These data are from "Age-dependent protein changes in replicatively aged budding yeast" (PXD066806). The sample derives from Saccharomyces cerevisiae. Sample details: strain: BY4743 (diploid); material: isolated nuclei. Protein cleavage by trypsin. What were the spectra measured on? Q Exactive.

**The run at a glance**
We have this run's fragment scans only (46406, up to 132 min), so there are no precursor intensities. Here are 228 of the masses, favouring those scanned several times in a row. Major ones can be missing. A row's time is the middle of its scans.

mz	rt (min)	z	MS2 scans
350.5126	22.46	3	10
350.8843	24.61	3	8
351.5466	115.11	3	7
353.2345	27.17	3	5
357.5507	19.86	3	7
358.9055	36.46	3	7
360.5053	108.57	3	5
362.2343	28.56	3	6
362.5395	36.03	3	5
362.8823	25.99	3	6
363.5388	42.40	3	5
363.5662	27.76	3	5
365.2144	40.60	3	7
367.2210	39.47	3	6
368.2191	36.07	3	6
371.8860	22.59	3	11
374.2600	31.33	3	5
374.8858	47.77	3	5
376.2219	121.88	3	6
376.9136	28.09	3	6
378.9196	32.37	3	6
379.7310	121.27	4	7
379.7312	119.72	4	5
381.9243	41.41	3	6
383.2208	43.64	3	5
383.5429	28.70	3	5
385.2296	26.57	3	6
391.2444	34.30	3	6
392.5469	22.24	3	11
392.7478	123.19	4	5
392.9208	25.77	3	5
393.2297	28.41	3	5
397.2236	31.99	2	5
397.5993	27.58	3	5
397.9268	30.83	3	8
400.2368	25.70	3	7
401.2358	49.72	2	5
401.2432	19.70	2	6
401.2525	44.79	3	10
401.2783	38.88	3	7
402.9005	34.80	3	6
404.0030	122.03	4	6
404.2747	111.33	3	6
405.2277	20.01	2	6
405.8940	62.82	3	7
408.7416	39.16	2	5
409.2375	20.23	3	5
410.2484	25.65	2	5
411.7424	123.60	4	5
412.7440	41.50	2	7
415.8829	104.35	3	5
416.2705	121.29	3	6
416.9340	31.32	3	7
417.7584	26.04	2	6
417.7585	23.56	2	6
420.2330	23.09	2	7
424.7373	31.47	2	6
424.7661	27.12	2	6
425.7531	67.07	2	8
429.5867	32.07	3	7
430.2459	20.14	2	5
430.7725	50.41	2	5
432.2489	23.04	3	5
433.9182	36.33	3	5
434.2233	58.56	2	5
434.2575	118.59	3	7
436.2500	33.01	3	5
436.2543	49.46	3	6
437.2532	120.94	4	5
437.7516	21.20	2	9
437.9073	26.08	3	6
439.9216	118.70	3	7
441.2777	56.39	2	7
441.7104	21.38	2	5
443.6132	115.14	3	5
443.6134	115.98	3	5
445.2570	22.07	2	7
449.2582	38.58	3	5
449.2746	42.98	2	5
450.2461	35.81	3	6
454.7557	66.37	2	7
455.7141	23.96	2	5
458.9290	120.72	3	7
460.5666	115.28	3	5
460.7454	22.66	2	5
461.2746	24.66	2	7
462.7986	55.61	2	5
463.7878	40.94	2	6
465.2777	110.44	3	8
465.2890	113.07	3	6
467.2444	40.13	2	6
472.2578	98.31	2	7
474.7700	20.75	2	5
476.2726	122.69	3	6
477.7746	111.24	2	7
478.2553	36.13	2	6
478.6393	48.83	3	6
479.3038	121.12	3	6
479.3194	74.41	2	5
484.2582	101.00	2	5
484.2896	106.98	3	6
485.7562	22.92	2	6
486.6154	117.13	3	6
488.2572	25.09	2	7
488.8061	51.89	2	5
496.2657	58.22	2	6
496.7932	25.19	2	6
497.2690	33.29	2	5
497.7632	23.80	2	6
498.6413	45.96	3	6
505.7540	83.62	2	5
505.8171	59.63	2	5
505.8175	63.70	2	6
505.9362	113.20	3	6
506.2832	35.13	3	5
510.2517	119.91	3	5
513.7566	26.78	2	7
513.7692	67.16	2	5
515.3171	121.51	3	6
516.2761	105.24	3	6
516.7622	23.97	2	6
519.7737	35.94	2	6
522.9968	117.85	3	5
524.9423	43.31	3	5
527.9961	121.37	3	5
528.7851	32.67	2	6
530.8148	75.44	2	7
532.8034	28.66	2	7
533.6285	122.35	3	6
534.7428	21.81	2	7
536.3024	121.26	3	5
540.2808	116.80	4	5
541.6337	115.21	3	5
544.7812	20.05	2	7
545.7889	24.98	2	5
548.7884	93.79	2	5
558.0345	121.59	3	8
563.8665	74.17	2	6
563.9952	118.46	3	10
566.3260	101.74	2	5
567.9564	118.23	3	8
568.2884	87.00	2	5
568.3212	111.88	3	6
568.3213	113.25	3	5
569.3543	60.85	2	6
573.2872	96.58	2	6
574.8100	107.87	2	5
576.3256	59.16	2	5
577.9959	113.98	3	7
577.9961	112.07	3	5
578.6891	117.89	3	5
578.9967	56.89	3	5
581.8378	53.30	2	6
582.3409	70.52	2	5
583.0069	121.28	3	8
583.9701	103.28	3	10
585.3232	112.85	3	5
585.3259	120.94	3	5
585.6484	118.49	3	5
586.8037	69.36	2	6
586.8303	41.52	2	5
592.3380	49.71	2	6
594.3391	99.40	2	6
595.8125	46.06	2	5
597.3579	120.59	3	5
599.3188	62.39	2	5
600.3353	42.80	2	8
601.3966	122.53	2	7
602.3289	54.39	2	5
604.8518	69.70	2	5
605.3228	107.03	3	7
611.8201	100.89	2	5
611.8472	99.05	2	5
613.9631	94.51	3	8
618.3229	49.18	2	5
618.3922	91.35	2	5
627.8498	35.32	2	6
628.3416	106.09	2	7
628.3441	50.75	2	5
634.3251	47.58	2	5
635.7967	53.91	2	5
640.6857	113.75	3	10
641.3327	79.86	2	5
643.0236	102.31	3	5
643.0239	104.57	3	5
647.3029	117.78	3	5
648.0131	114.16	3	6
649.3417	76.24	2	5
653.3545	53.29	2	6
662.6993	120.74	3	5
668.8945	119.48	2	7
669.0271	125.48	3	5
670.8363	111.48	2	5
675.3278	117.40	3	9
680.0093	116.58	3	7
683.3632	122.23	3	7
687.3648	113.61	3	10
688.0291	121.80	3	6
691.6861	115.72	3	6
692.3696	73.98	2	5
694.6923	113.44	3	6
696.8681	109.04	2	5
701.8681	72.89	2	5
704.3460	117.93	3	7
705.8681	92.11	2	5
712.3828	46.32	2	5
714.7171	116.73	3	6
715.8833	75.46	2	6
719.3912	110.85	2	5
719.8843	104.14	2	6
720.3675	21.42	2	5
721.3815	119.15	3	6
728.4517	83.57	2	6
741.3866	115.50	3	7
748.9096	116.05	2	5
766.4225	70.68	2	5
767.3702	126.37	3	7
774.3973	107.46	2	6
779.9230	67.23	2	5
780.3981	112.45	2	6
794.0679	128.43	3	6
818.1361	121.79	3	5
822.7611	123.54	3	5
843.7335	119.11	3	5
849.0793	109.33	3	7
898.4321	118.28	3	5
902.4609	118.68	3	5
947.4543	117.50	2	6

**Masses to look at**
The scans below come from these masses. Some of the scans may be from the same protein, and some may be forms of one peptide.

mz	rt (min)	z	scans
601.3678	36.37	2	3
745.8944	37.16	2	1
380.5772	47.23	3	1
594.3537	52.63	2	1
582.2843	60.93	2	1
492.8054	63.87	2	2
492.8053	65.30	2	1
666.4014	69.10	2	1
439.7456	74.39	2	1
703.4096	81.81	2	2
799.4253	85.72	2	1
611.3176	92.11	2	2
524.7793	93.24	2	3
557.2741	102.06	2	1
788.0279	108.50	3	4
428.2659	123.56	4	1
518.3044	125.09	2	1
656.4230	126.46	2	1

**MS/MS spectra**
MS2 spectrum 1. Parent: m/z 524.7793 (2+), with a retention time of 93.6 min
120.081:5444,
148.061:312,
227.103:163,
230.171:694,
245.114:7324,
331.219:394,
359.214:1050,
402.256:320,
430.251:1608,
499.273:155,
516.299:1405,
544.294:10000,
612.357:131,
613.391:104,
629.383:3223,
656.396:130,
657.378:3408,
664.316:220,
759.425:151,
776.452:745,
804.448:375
Top candidate: (+229.16)-EANLFPE (confident)
Source protein: Large ribosomal subunit protein eL6B (RPL6B, P05739) (or a close relative)
Annotation:
ion	m/z
imm F	120.081
y1	148.061
y2-H2O	227.103
intact tag	230.171
y2	245.114
a1	331.219
b1	359.214
a2	402.256
b2	430.251
a3	516.299
b3	544.294
a4	629.383
b4	657.378
a5	776.452
b5	804.448

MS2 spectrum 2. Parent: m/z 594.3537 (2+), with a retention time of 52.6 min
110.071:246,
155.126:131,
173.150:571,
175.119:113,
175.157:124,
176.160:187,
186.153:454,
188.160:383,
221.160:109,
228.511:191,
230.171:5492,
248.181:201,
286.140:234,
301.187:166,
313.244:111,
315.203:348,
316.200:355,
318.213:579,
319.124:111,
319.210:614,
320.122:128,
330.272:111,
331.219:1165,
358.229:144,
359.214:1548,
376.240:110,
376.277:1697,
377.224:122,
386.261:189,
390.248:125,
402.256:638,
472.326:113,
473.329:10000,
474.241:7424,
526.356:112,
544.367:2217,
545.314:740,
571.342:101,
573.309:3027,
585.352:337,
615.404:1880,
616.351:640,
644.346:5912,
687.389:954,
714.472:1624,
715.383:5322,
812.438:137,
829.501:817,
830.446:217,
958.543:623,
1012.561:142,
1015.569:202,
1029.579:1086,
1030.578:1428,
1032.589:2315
Top candidate: (+229.16)-EDVAAPK(+229.16) (confident)
Source protein: Large ribosomal subunit protein eL6B (RPL6B, P05739)
Annotation:
ion	m/z
intact tag	230.171
DVA internal	286.140
a1	331.219
b1	359.214
y1	376.277
y2	473.329
b2	474.241
y3-H2O	526.356
y3	544.367
a3	545.314
b3	573.309
precursor-H2O++	585.352
y4	615.404
a4	616.351
b4	644.346
a5	687.389
y5	714.472
b5	715.383
b6	812.438
y6	829.501

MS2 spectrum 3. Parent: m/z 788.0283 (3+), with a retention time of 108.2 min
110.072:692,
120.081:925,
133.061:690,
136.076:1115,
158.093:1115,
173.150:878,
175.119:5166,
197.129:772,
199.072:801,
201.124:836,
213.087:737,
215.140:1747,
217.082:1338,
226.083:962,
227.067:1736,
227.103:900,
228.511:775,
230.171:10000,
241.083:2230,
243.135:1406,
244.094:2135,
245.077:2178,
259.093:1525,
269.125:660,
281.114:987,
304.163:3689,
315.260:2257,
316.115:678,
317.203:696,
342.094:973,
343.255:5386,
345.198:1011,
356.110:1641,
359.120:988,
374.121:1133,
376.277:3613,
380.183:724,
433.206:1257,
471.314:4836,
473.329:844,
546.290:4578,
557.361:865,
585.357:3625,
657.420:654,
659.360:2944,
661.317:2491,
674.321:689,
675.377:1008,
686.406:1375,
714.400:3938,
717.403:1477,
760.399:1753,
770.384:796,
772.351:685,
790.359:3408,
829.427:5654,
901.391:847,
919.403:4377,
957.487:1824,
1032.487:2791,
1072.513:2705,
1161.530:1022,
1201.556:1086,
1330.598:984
Top candidate: (+229.16)-IQNEDQDEELEEDLEER (confident)
Source protein: Nucleosome assembly protein (NAP1, P25293)
Annotation:
ion	m/z
y1-NH3	158.093
y1	175.119
EL-CO internal	215.140
ED-CO internal	217.082
NE-H2O internal	226.083
ED-H2O internal	227.067
intact tag	230.171
EE-H2O internal	241.083
EL internal	243.135
NE internal	244.094
ED internal	245.077
EE internal	259.093
y2	304.163
a1	315.260
b1	343.255
DEE-H2O internal	356.110
NED internal	359.120
DEE internal	374.121
y3	433.206
b2	471.314
y4	546.290
a3	557.361
b3	585.357
y5	661.317
a4	686.406
b4	714.400
y6-H2O	772.351
y6	790.359
b5	829.427
y7-H2O	901.391
y7	919.403
b6	957.487
y8	1032.487
b7	1072.513
y9	1161.530
b8	1201.556
b9	1330.598

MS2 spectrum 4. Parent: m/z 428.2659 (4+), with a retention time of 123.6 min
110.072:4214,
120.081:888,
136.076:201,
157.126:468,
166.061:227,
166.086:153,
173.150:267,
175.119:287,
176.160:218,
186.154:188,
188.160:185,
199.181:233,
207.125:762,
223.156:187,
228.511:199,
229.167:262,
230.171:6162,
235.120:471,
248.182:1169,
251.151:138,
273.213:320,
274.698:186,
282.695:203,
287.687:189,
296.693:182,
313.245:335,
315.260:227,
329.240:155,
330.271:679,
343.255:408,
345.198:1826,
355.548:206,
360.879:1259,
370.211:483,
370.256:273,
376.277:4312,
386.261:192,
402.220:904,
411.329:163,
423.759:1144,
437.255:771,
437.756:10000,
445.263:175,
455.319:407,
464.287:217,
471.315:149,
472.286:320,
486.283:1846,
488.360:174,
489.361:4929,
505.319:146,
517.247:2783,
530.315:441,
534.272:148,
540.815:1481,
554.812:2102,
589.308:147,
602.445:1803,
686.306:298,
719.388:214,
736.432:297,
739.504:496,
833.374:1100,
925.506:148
Top candidate: (+229.16)-N(+0.98)GDK(+229.16)PHLLK(+229.16) (confident)
Source protein: Large ribosomal subunit protein eL6B (RPL6B, P05739)
Annotation:
ion	m/z
imm H	110.072
PH-CO internal	207.125
HL-CO internal	223.156
intact tag	230.171
PH internal	235.120
HL internal	251.151
b1	345.198
b6+++	370.211
y4++	370.256
y1	376.277
b2	402.220
b4++	437.756
K(+229.16)P internal	455.319
b5++	486.283
y2	489.361
b3	517.247
GDK(+229.16) internal	530.315
b6++	554.812
y3	602.445
y4	739.504

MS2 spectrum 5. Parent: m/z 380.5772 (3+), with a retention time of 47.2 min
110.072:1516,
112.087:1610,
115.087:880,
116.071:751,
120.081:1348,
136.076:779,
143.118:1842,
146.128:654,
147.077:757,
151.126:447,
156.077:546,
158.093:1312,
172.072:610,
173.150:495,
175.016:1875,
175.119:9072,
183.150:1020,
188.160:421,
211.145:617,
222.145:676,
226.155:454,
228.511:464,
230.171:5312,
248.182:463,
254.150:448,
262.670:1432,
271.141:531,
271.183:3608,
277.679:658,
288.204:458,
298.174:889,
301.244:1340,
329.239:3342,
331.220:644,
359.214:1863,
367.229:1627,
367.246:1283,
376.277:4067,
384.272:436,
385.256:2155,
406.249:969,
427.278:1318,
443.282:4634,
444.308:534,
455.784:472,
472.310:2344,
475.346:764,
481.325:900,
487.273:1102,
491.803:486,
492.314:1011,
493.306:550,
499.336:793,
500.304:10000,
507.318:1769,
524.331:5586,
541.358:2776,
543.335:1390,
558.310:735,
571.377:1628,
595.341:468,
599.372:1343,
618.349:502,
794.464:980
Top candidate: (+229.16)-VNGVPLRR (confident)
Source protein: Large ribosomal subunit protein eL6B (RPL6B, P05739) (or a close relative)
Annotation:
ion	m/z
imm R-NH3	112.087
y1-NH3	158.093
NG internal	172.072
y1	175.119
PL-CO internal	183.150
PL internal	211.145
intact tag	230.171
GVP internal	254.150
y4-NH3++	262.670
NGV internal	271.141
y4++	271.183
a1	301.244
b1	329.239
y2	331.220
PLR internal	367.246
y7++	406.249
y3-NH3	427.278
b2	443.282
y3	444.308
a3	472.310
b3	500.304
y4-NH3	524.331
y4	541.358
a4	571.377
b4	599.372
y7-NH3	794.464

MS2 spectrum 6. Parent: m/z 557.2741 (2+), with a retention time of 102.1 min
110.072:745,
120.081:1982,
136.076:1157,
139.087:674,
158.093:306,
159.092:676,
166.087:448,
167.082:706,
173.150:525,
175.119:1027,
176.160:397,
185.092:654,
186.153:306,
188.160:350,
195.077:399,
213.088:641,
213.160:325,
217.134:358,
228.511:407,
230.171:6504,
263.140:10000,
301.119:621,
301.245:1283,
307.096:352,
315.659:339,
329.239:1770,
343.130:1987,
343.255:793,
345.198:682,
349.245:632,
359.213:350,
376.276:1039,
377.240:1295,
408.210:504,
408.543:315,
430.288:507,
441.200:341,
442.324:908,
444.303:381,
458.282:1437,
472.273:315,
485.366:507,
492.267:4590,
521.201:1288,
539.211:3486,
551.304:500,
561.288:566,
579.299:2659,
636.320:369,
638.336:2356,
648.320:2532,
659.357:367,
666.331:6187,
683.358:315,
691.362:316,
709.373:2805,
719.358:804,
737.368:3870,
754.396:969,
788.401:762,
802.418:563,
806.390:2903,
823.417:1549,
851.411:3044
Top candidate: (+229.16)-FDSSANPF (confident)
Source protein: Nucleosome assembly protein (NAP1, P25293)
Annotation:
ion	m/z
imm F	120.081
y1	166.087
intact tag	230.171
y2	263.140
a1	349.245
b1	377.240
b2	492.267
a3	551.304
b3-H2O	561.288
b3	579.299
a4	638.336
b4-H2O	648.320
b4	666.331
a5	709.373
b5-H2O	719.358
b5	737.368
a6	823.417
b6	851.411

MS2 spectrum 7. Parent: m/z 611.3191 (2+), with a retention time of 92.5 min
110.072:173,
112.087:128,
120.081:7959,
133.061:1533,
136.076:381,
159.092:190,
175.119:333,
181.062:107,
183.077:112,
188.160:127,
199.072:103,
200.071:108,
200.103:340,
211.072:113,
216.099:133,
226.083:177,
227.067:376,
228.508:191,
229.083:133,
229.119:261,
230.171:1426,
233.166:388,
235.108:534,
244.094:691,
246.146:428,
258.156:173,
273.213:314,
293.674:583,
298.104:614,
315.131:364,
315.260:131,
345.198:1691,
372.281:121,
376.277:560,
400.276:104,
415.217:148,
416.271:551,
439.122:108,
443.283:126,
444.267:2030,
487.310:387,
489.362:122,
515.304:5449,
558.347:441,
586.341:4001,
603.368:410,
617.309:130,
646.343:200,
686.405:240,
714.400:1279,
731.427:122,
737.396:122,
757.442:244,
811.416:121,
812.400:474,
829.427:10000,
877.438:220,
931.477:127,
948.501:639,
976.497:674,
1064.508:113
Top candidate: (+229.16)-DVAAQDFIN (confident)
Source protein: Small ribosomal subunit protein eS19A (RPS19A, P07280) (or a close relative)
Annotation:
ion	m/z
imm F	120.081
y1	133.061
AQ internal	200.103
QD-CO internal	216.099
y2-NH3	229.119
intact tag	230.171
QD internal	244.094
y2	246.146
AQD internal	315.131
b1	345.198
a2	416.271
b2	444.267
a3	487.310
b3	515.304
a4	558.347
b4	586.341
a5	686.405
b5	714.400
b6-H2O	811.416
b6-NH3	812.400
b6	829.427
y8	877.438
a7	948.501
b7	976.497

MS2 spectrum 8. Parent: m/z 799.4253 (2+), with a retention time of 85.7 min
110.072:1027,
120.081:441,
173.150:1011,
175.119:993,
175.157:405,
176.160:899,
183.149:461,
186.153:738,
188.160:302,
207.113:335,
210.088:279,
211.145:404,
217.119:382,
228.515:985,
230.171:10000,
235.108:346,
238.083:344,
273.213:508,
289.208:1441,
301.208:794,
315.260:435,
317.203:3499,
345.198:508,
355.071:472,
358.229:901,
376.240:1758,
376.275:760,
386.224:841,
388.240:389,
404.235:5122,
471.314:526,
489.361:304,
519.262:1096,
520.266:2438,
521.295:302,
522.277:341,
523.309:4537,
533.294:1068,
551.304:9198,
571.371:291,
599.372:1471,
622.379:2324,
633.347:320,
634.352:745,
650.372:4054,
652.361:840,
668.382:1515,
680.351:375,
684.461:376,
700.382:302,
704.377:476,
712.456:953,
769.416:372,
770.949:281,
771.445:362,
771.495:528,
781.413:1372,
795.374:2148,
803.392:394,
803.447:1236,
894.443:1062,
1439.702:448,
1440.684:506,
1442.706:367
Top candidate: no reliable match

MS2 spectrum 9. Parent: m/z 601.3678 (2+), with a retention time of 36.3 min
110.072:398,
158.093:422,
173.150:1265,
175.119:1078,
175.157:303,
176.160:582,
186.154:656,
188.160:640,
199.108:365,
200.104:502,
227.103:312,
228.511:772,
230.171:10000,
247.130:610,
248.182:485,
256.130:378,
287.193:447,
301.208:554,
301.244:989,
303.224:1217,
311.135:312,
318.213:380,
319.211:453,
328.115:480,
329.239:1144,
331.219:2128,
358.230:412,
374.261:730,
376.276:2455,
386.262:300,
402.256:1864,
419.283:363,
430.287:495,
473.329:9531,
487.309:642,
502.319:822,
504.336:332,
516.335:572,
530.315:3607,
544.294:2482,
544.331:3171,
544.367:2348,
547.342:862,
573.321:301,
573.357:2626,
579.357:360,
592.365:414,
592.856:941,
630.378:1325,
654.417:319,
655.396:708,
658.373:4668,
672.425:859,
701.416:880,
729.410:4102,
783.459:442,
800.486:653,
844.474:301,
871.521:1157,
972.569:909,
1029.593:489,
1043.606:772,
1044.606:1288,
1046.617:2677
Top candidate: (+229.16)-TAQQAPK(+229.16) (confident)
Source protein: Large ribosomal subunit protein eL6B (RPL6B, P05739)
Annotation:
ion	m/z
AQ internal	200.104
intact tag	230.171
a1	303.224
b1	331.219
a2	374.261
y1	376.276
b2	402.256
y2	473.329
a3	502.319
b3	530.315
y3	544.367
precursor-H2O++	592.365
precursor-NH3++	592.856
a4	630.378
y4-H2O	654.417
y4-NH3	655.396
b4	658.373
y4	672.425
a5	701.416
b5	729.410
y5-NH3	783.459
y5	800.486
y6	871.521

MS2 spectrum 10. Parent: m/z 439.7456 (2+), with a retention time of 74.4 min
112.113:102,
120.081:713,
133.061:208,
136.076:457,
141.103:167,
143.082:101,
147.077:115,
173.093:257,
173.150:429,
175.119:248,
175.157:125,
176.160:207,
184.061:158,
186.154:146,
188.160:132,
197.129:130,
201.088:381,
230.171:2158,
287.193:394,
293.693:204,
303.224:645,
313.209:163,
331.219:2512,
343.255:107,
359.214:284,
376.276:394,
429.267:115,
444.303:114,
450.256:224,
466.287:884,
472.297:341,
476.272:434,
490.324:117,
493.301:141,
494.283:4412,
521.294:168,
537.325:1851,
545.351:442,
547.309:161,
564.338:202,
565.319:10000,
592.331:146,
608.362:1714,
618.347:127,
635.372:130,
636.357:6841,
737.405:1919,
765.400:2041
Top candidate: no reliable match

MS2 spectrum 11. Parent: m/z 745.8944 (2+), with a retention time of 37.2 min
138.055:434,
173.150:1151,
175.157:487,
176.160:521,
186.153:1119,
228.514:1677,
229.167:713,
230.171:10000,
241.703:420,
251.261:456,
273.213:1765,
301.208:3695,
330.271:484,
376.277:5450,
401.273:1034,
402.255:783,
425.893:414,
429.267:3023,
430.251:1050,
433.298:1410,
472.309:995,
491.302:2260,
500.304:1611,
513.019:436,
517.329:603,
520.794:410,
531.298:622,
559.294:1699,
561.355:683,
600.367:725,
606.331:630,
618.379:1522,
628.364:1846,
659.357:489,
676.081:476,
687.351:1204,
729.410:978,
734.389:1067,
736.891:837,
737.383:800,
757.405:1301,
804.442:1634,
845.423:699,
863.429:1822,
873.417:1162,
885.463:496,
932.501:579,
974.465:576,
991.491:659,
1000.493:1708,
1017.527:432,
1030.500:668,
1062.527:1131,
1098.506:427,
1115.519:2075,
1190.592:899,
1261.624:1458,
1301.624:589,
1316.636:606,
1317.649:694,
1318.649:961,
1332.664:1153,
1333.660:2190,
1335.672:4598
Top candidate: (+229.16)-AQAQEQDDK(+229.16) (confident)
Source protein: Nucleosome assembly protein (NAP1, P25293)
Annotation:
ion	m/z
intact tag	230.171
a1	273.213
b1	301.208
y1	376.277
a2	401.273
b2	429.267
a3	472.309
y2	491.302
b3	500.304
a4	600.367
y3	606.331
b4	628.364
a5	729.410
y4	734.389
precursor-H2O++	736.891
precursor-NH3++	737.383
b5	757.405
y5-H2O	845.423
y5	863.429
b6	885.463
y6-NH3	974.465
y6	991.491
b7	1000.493
y7	1062.527
b8	1115.519
y8	1190.592

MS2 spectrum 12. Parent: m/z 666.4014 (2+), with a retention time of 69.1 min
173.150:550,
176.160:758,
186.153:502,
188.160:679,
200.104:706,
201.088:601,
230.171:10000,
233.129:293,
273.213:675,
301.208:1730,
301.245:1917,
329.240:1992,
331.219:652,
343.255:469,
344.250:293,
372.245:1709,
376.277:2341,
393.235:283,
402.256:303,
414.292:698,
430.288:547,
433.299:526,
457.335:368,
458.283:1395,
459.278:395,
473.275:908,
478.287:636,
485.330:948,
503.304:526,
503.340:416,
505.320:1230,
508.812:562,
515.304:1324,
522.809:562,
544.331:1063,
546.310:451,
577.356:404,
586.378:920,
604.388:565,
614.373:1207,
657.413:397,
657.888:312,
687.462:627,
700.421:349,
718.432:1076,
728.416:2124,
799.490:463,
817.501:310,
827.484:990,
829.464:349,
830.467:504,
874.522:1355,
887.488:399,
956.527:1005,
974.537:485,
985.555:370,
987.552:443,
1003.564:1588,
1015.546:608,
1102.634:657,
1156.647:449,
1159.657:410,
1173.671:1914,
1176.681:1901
Top candidate: (+229.16)-VEGVNVEK(+229.16) (confident)
Source protein: Large ribosomal subunit protein eL6B (RPL6B, P05739) (or a close relative)
Annotation:
ion	m/z
intact tag	230.171
a1	301.245
b1	329.240
y1	376.277
a2	430.288
b2	458.283
y2	505.320
b3	515.304
y3-H2O	586.378
y3	604.388
b4	614.373
precursor-NH3++	657.888
y4-H2O	700.421
y4	718.432
b5	728.416
y5-H2O	799.490
y5	817.501
b6	827.484
y6	874.522
b7	956.527
y7-H2O	985.555
y7	1003.564

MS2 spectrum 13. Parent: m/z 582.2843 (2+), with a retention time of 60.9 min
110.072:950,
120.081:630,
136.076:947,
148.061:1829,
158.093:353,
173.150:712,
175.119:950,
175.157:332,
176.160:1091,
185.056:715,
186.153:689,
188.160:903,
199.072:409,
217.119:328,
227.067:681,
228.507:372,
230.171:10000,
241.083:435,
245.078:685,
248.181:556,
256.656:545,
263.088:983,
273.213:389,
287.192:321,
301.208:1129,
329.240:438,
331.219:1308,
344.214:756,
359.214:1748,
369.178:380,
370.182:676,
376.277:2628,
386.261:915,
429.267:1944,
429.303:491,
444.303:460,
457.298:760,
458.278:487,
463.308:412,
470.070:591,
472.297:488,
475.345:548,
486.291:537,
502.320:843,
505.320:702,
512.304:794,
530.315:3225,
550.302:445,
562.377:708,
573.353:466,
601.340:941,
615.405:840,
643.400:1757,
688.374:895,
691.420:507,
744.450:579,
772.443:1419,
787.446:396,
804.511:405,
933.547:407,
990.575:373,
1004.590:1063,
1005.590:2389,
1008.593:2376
Top candidate: (+229.16)-AQTLEEDE (confident)
Source protein: Small ribosomal subunit protein eS19A (RPS19A, P07280) (or a close relative)
Annotation:
ion	m/z
y1	148.061
intact tag	230.171
y2-H2O	245.078
y2	263.088
a1	273.213
b1	301.208
b2	429.267
a3	502.320
b3-H2O	512.304
b3	530.315
a4	615.405
b4	643.400
a5	744.450
b5	772.443

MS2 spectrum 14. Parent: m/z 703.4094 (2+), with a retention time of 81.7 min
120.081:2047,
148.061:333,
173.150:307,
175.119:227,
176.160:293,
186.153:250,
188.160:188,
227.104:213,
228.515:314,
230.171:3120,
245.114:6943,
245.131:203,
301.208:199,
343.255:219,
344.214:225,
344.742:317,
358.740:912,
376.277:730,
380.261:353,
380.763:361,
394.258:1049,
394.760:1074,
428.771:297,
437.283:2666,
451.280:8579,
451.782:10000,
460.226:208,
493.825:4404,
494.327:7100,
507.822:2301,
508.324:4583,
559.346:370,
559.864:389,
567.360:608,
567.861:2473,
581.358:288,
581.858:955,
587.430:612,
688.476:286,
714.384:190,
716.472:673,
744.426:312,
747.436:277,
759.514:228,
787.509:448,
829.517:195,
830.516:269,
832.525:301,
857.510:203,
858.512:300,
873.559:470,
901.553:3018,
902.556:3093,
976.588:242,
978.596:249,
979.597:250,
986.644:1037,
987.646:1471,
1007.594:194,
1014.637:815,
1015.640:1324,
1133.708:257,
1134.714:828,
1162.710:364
Against scan 1, this peptide measures about 357.26 Da heavier. Shared peaks include scan 1's y1 and y2. Moved by the same mass: scan 1's b1 to 716.472 (b2 here), b2 to 787.509 (b3 here), b3 to 901.553 (b4 here), b4 to 1014.637 (b5 here).
Top candidate: (+229.16)-K(+229.16)EANLFPE (confident)
Source protein: Large ribosomal subunit protein eL6B (RPL6B, P05739) (or a close relative)
Annotation:
ion	m/z
imm F	120.081
y1	148.061
y2-H2O	227.104
intact tag	230.171
y2	245.114
b4++	451.280
b5++	507.822
b6++	581.358
b1	587.430
a2	688.476
b2	716.472
a3	759.514
b3	787.509
a4	873.559
b4	901.553
b4 isotope	902.556
a5	986.644
b5	1014.637

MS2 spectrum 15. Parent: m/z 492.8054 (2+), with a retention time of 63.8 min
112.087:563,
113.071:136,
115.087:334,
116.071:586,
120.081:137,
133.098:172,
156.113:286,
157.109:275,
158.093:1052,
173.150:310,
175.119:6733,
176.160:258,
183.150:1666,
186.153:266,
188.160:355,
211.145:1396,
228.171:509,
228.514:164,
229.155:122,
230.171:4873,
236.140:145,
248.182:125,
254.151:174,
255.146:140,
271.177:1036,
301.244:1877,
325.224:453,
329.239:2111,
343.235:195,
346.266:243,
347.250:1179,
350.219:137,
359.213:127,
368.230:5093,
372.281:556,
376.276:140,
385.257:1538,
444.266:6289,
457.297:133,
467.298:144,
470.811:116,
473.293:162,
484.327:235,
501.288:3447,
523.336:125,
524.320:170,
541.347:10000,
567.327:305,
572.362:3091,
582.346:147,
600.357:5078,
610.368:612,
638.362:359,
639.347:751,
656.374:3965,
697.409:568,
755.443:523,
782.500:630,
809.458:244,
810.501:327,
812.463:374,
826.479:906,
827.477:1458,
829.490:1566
Relative to scan 5, this peptide measures about 155.11 Da lighter. Recurring here: that scan's b1 and y1. Shifted by that mass: scan 5's b4 to 444.266 (b2 here).
Top candidate: (+229.16)-VN(+0.98)GVPLR (confident)
Source protein: Large ribosomal subunit protein eL6B (RPL6B, P05739) (or a close relative)
Annotation:
ion	m/z
imm R-NH3	112.087
y1-H2O	157.109
y1-NH3	158.093
y1	175.119
PL-CO internal	183.150
PL internal	211.145
intact tag	230.171
GVP internal	254.151
y5++	271.177
a1	301.244
b1	329.239
y3-NH3	368.230
y3	385.257
b2	444.266
y4-NH3	467.298
a3	473.293
y4	484.327
b3	501.288
y5-NH3	524.320
y5	541.347
a4	572.362
b4-H2O	582.346
b4	600.357
y6-NH3	639.347
y6	656.374
b5	697.409
a6	782.500
b6	810.501

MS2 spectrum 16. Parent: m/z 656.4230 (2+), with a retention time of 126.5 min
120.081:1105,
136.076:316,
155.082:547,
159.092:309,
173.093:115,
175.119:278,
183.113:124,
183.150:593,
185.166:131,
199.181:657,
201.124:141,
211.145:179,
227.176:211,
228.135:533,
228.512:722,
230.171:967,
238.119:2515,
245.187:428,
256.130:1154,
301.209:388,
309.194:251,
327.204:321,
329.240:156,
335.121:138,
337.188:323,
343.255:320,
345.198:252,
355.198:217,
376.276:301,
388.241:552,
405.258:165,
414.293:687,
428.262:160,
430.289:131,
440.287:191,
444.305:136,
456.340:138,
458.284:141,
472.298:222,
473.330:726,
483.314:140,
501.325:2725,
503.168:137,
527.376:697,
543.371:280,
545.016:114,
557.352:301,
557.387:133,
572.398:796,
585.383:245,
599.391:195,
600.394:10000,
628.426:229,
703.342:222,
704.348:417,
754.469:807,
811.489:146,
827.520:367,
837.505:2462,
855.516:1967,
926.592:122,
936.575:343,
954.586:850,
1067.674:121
Top candidate: (+229.16)-ASLVPGTVLIL (confident)
Source protein: Large ribosomal subunit protein eL6B (RPL6B, P05739) (or a close relative)
Annotation:
ion	m/z
PG internal	155.082
SL-H2O internal	183.113
SL internal	201.124
y2-H2O	227.176
intact tag	230.171
PGT-H2O internal	238.119
y2	245.187
PGT internal	256.130
b1	301.209
VPGT internal	355.198
b2	388.241
a3	473.330
b3-H2O	483.314
b3	501.325
a4	572.398
b4	600.394
b6	754.469
a7	827.520
b7-H2O	837.505
b7	855.516
a8	926.592
b8-H2O	936.575
b8	954.586
b9	1067.674

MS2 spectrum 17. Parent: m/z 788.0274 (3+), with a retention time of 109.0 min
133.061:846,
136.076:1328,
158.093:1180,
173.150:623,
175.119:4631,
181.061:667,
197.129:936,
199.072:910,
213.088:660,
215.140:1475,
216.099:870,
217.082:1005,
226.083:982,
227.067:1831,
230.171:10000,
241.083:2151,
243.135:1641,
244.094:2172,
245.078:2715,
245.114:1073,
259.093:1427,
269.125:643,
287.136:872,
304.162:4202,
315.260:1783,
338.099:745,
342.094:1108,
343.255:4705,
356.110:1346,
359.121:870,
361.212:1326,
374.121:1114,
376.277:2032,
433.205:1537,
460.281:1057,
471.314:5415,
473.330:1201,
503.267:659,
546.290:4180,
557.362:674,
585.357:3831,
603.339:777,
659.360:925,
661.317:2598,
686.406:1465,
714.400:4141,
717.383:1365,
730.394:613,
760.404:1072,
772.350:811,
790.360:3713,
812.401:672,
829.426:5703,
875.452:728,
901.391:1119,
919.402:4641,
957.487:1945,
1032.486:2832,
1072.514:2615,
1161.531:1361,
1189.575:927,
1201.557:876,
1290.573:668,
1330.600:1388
Same precursor as scan 3. Recurring here: scan 3's y2, y3, y4, y5, y6, y7, y8 and y9.
Top candidate: (+229.16)-IQNEDQDEELEEDLEER (confident)
Source protein: Nucleosome assembly protein (NAP1, P25293)
Annotation:
ion	m/z
y1-NH3	158.093
y1	175.119
EL-CO internal	215.140
NE-CO internal	216.099
ED-CO internal	217.082
NE-H2O internal	226.083
ED-H2O internal	227.067
intact tag	230.171
EE-H2O internal	241.083
EL internal	243.135
NE internal	244.094
ED internal	245.078
EE internal	259.093
y2-NH3	287.136
y2	304.162
a1	315.260
b1	343.255
DEE-H2O internal	356.110
NED internal	359.121
DEE internal	374.121
y3	433.205
b2	471.314
y4	546.290
a3	557.362
b3	585.357
y5	661.317
a4	686.406
b4	714.400
y6-H2O	772.350
y6	790.360
b5-NH3	812.401
b5	829.426
y7-H2O	901.391
y7	919.402
b6	957.487
y8	1032.486
b7	1072.514
y9	1161.531
b8	1201.557
y10	1290.573
b9	1330.600

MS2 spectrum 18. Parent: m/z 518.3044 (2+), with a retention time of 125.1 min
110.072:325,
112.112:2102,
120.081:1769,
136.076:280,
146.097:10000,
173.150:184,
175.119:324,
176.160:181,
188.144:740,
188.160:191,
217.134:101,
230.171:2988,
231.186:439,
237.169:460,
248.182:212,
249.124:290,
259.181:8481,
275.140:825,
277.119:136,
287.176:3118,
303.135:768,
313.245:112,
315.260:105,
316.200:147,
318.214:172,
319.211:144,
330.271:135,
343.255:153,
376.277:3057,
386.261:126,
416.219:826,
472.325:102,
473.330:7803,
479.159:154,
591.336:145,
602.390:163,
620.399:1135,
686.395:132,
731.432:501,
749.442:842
Top candidate: unknown

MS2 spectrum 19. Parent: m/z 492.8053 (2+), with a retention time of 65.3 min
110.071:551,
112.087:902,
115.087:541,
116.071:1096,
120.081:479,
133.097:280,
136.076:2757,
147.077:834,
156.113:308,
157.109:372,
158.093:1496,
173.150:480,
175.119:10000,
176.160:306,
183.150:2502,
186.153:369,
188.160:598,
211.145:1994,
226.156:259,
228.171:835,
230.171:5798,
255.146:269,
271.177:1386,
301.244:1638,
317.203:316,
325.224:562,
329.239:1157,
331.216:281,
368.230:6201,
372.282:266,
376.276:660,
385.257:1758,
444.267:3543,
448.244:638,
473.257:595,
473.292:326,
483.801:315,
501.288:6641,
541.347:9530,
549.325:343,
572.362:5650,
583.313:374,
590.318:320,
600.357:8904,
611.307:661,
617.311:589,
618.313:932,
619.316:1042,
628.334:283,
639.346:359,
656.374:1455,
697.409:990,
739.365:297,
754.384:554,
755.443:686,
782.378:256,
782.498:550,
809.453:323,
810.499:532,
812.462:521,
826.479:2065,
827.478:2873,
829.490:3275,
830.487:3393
Same precursor as scan 15, but 2 min later. Recurring here: that scan's b4, b5, b6, y1, y3, y5, y5++ and y6.
Top candidate: (+229.16)-VN(+0.98)GVPLR (confident)
Source protein: Large ribosomal subunit protein eL6B (RPL6B, P05739) (or a close relative)
Annotation:
ion	m/z
imm R-NH3	112.087
y1-H2O	157.109
y1-NH3	158.093
y1	175.119
PL-CO internal	183.150
PL internal	211.145
intact tag	230.171
y5++	271.177
a1	301.244
b1	329.239
y3-NH3	368.230
y3	385.257
b2	444.267
a3	473.292
precursor-H2O++	483.801
b3	501.288
y5	541.347
a4	572.362
b4	600.357
y6-NH3	639.346
y6	656.374
b5	697.409
a6	782.498
b6	810.499

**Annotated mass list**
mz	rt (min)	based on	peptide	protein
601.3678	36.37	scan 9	(+229.16)-TAQQAPK(+229.16)	RPL6B
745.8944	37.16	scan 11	(+229.16)-AQAQEQDDK(+229.16)	NAP1
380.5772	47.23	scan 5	(+229.16)-VNGVPLRR	RPL6B (or a close relative)
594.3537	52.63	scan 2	(+229.16)-EDVAAPK(+229.16)	RPL6B
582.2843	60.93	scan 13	(+229.16)-AQTLEEDE	RPS19A (or a close relative)
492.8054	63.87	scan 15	(+229.16)-VN(+0.98)GVPLR	RPL6B (or a close relative)
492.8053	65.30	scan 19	(+229.16)-VN(+0.98)GVPLR	RPL6B (or a close relative)
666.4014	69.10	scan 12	(+229.16)-VEGVNVEK(+229.16)	RPL6B (or a close relative)
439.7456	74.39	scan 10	unassigned	-
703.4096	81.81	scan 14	(+229.16)-K(+229.16)EANLFPE	RPL6B (or a close relative)
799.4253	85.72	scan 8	unassigned	-
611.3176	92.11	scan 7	(+229.16)-DVAAQDFIN	RPS19A (or a close relative)
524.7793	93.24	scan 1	(+229.16)-EANLFPE	RPL6B (or a close relative)
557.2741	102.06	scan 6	(+229.16)-FDSSANPF	NAP1
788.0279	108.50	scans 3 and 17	(+229.16)-IQNEDQDEELEEDLEER	NAP1
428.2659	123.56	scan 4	(+229.16)-N(+0.98)GDK(+229.16)PHLLK(+229.16)	RPL6B
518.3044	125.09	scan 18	unassigned	-
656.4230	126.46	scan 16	(+229.16)-ASLVPGTVLIL	RPL6B (or a close relative)

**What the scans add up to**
- Scans 1, 2, 4, 5, 9, 12, 14, 15, 16 and 19: 9 peptides of Large ribosomal subunit protein eL6B (RPL6B, P05739). These scans cover residues 2-8, 13-19, 32-42, 71-78, 93-100, 117-124 and 167-175 of its 176 residues. 6 of the peptides could also come from a close relative.
- Scans 3, 6, 11 and 17: 3 peptides of Nucleosome assembly protein (NAP1, P25293). These scans cover residues 42-50, 235-242 and 321-337 of its 417 residues.
- Scans 7 and 13: 2 peptides of Small ribosomal subunit protein eS19A (RPS19A, P07280). These scans cover residues 8-16 and 137-144 of its 144 residues. Each could also come from a close relative.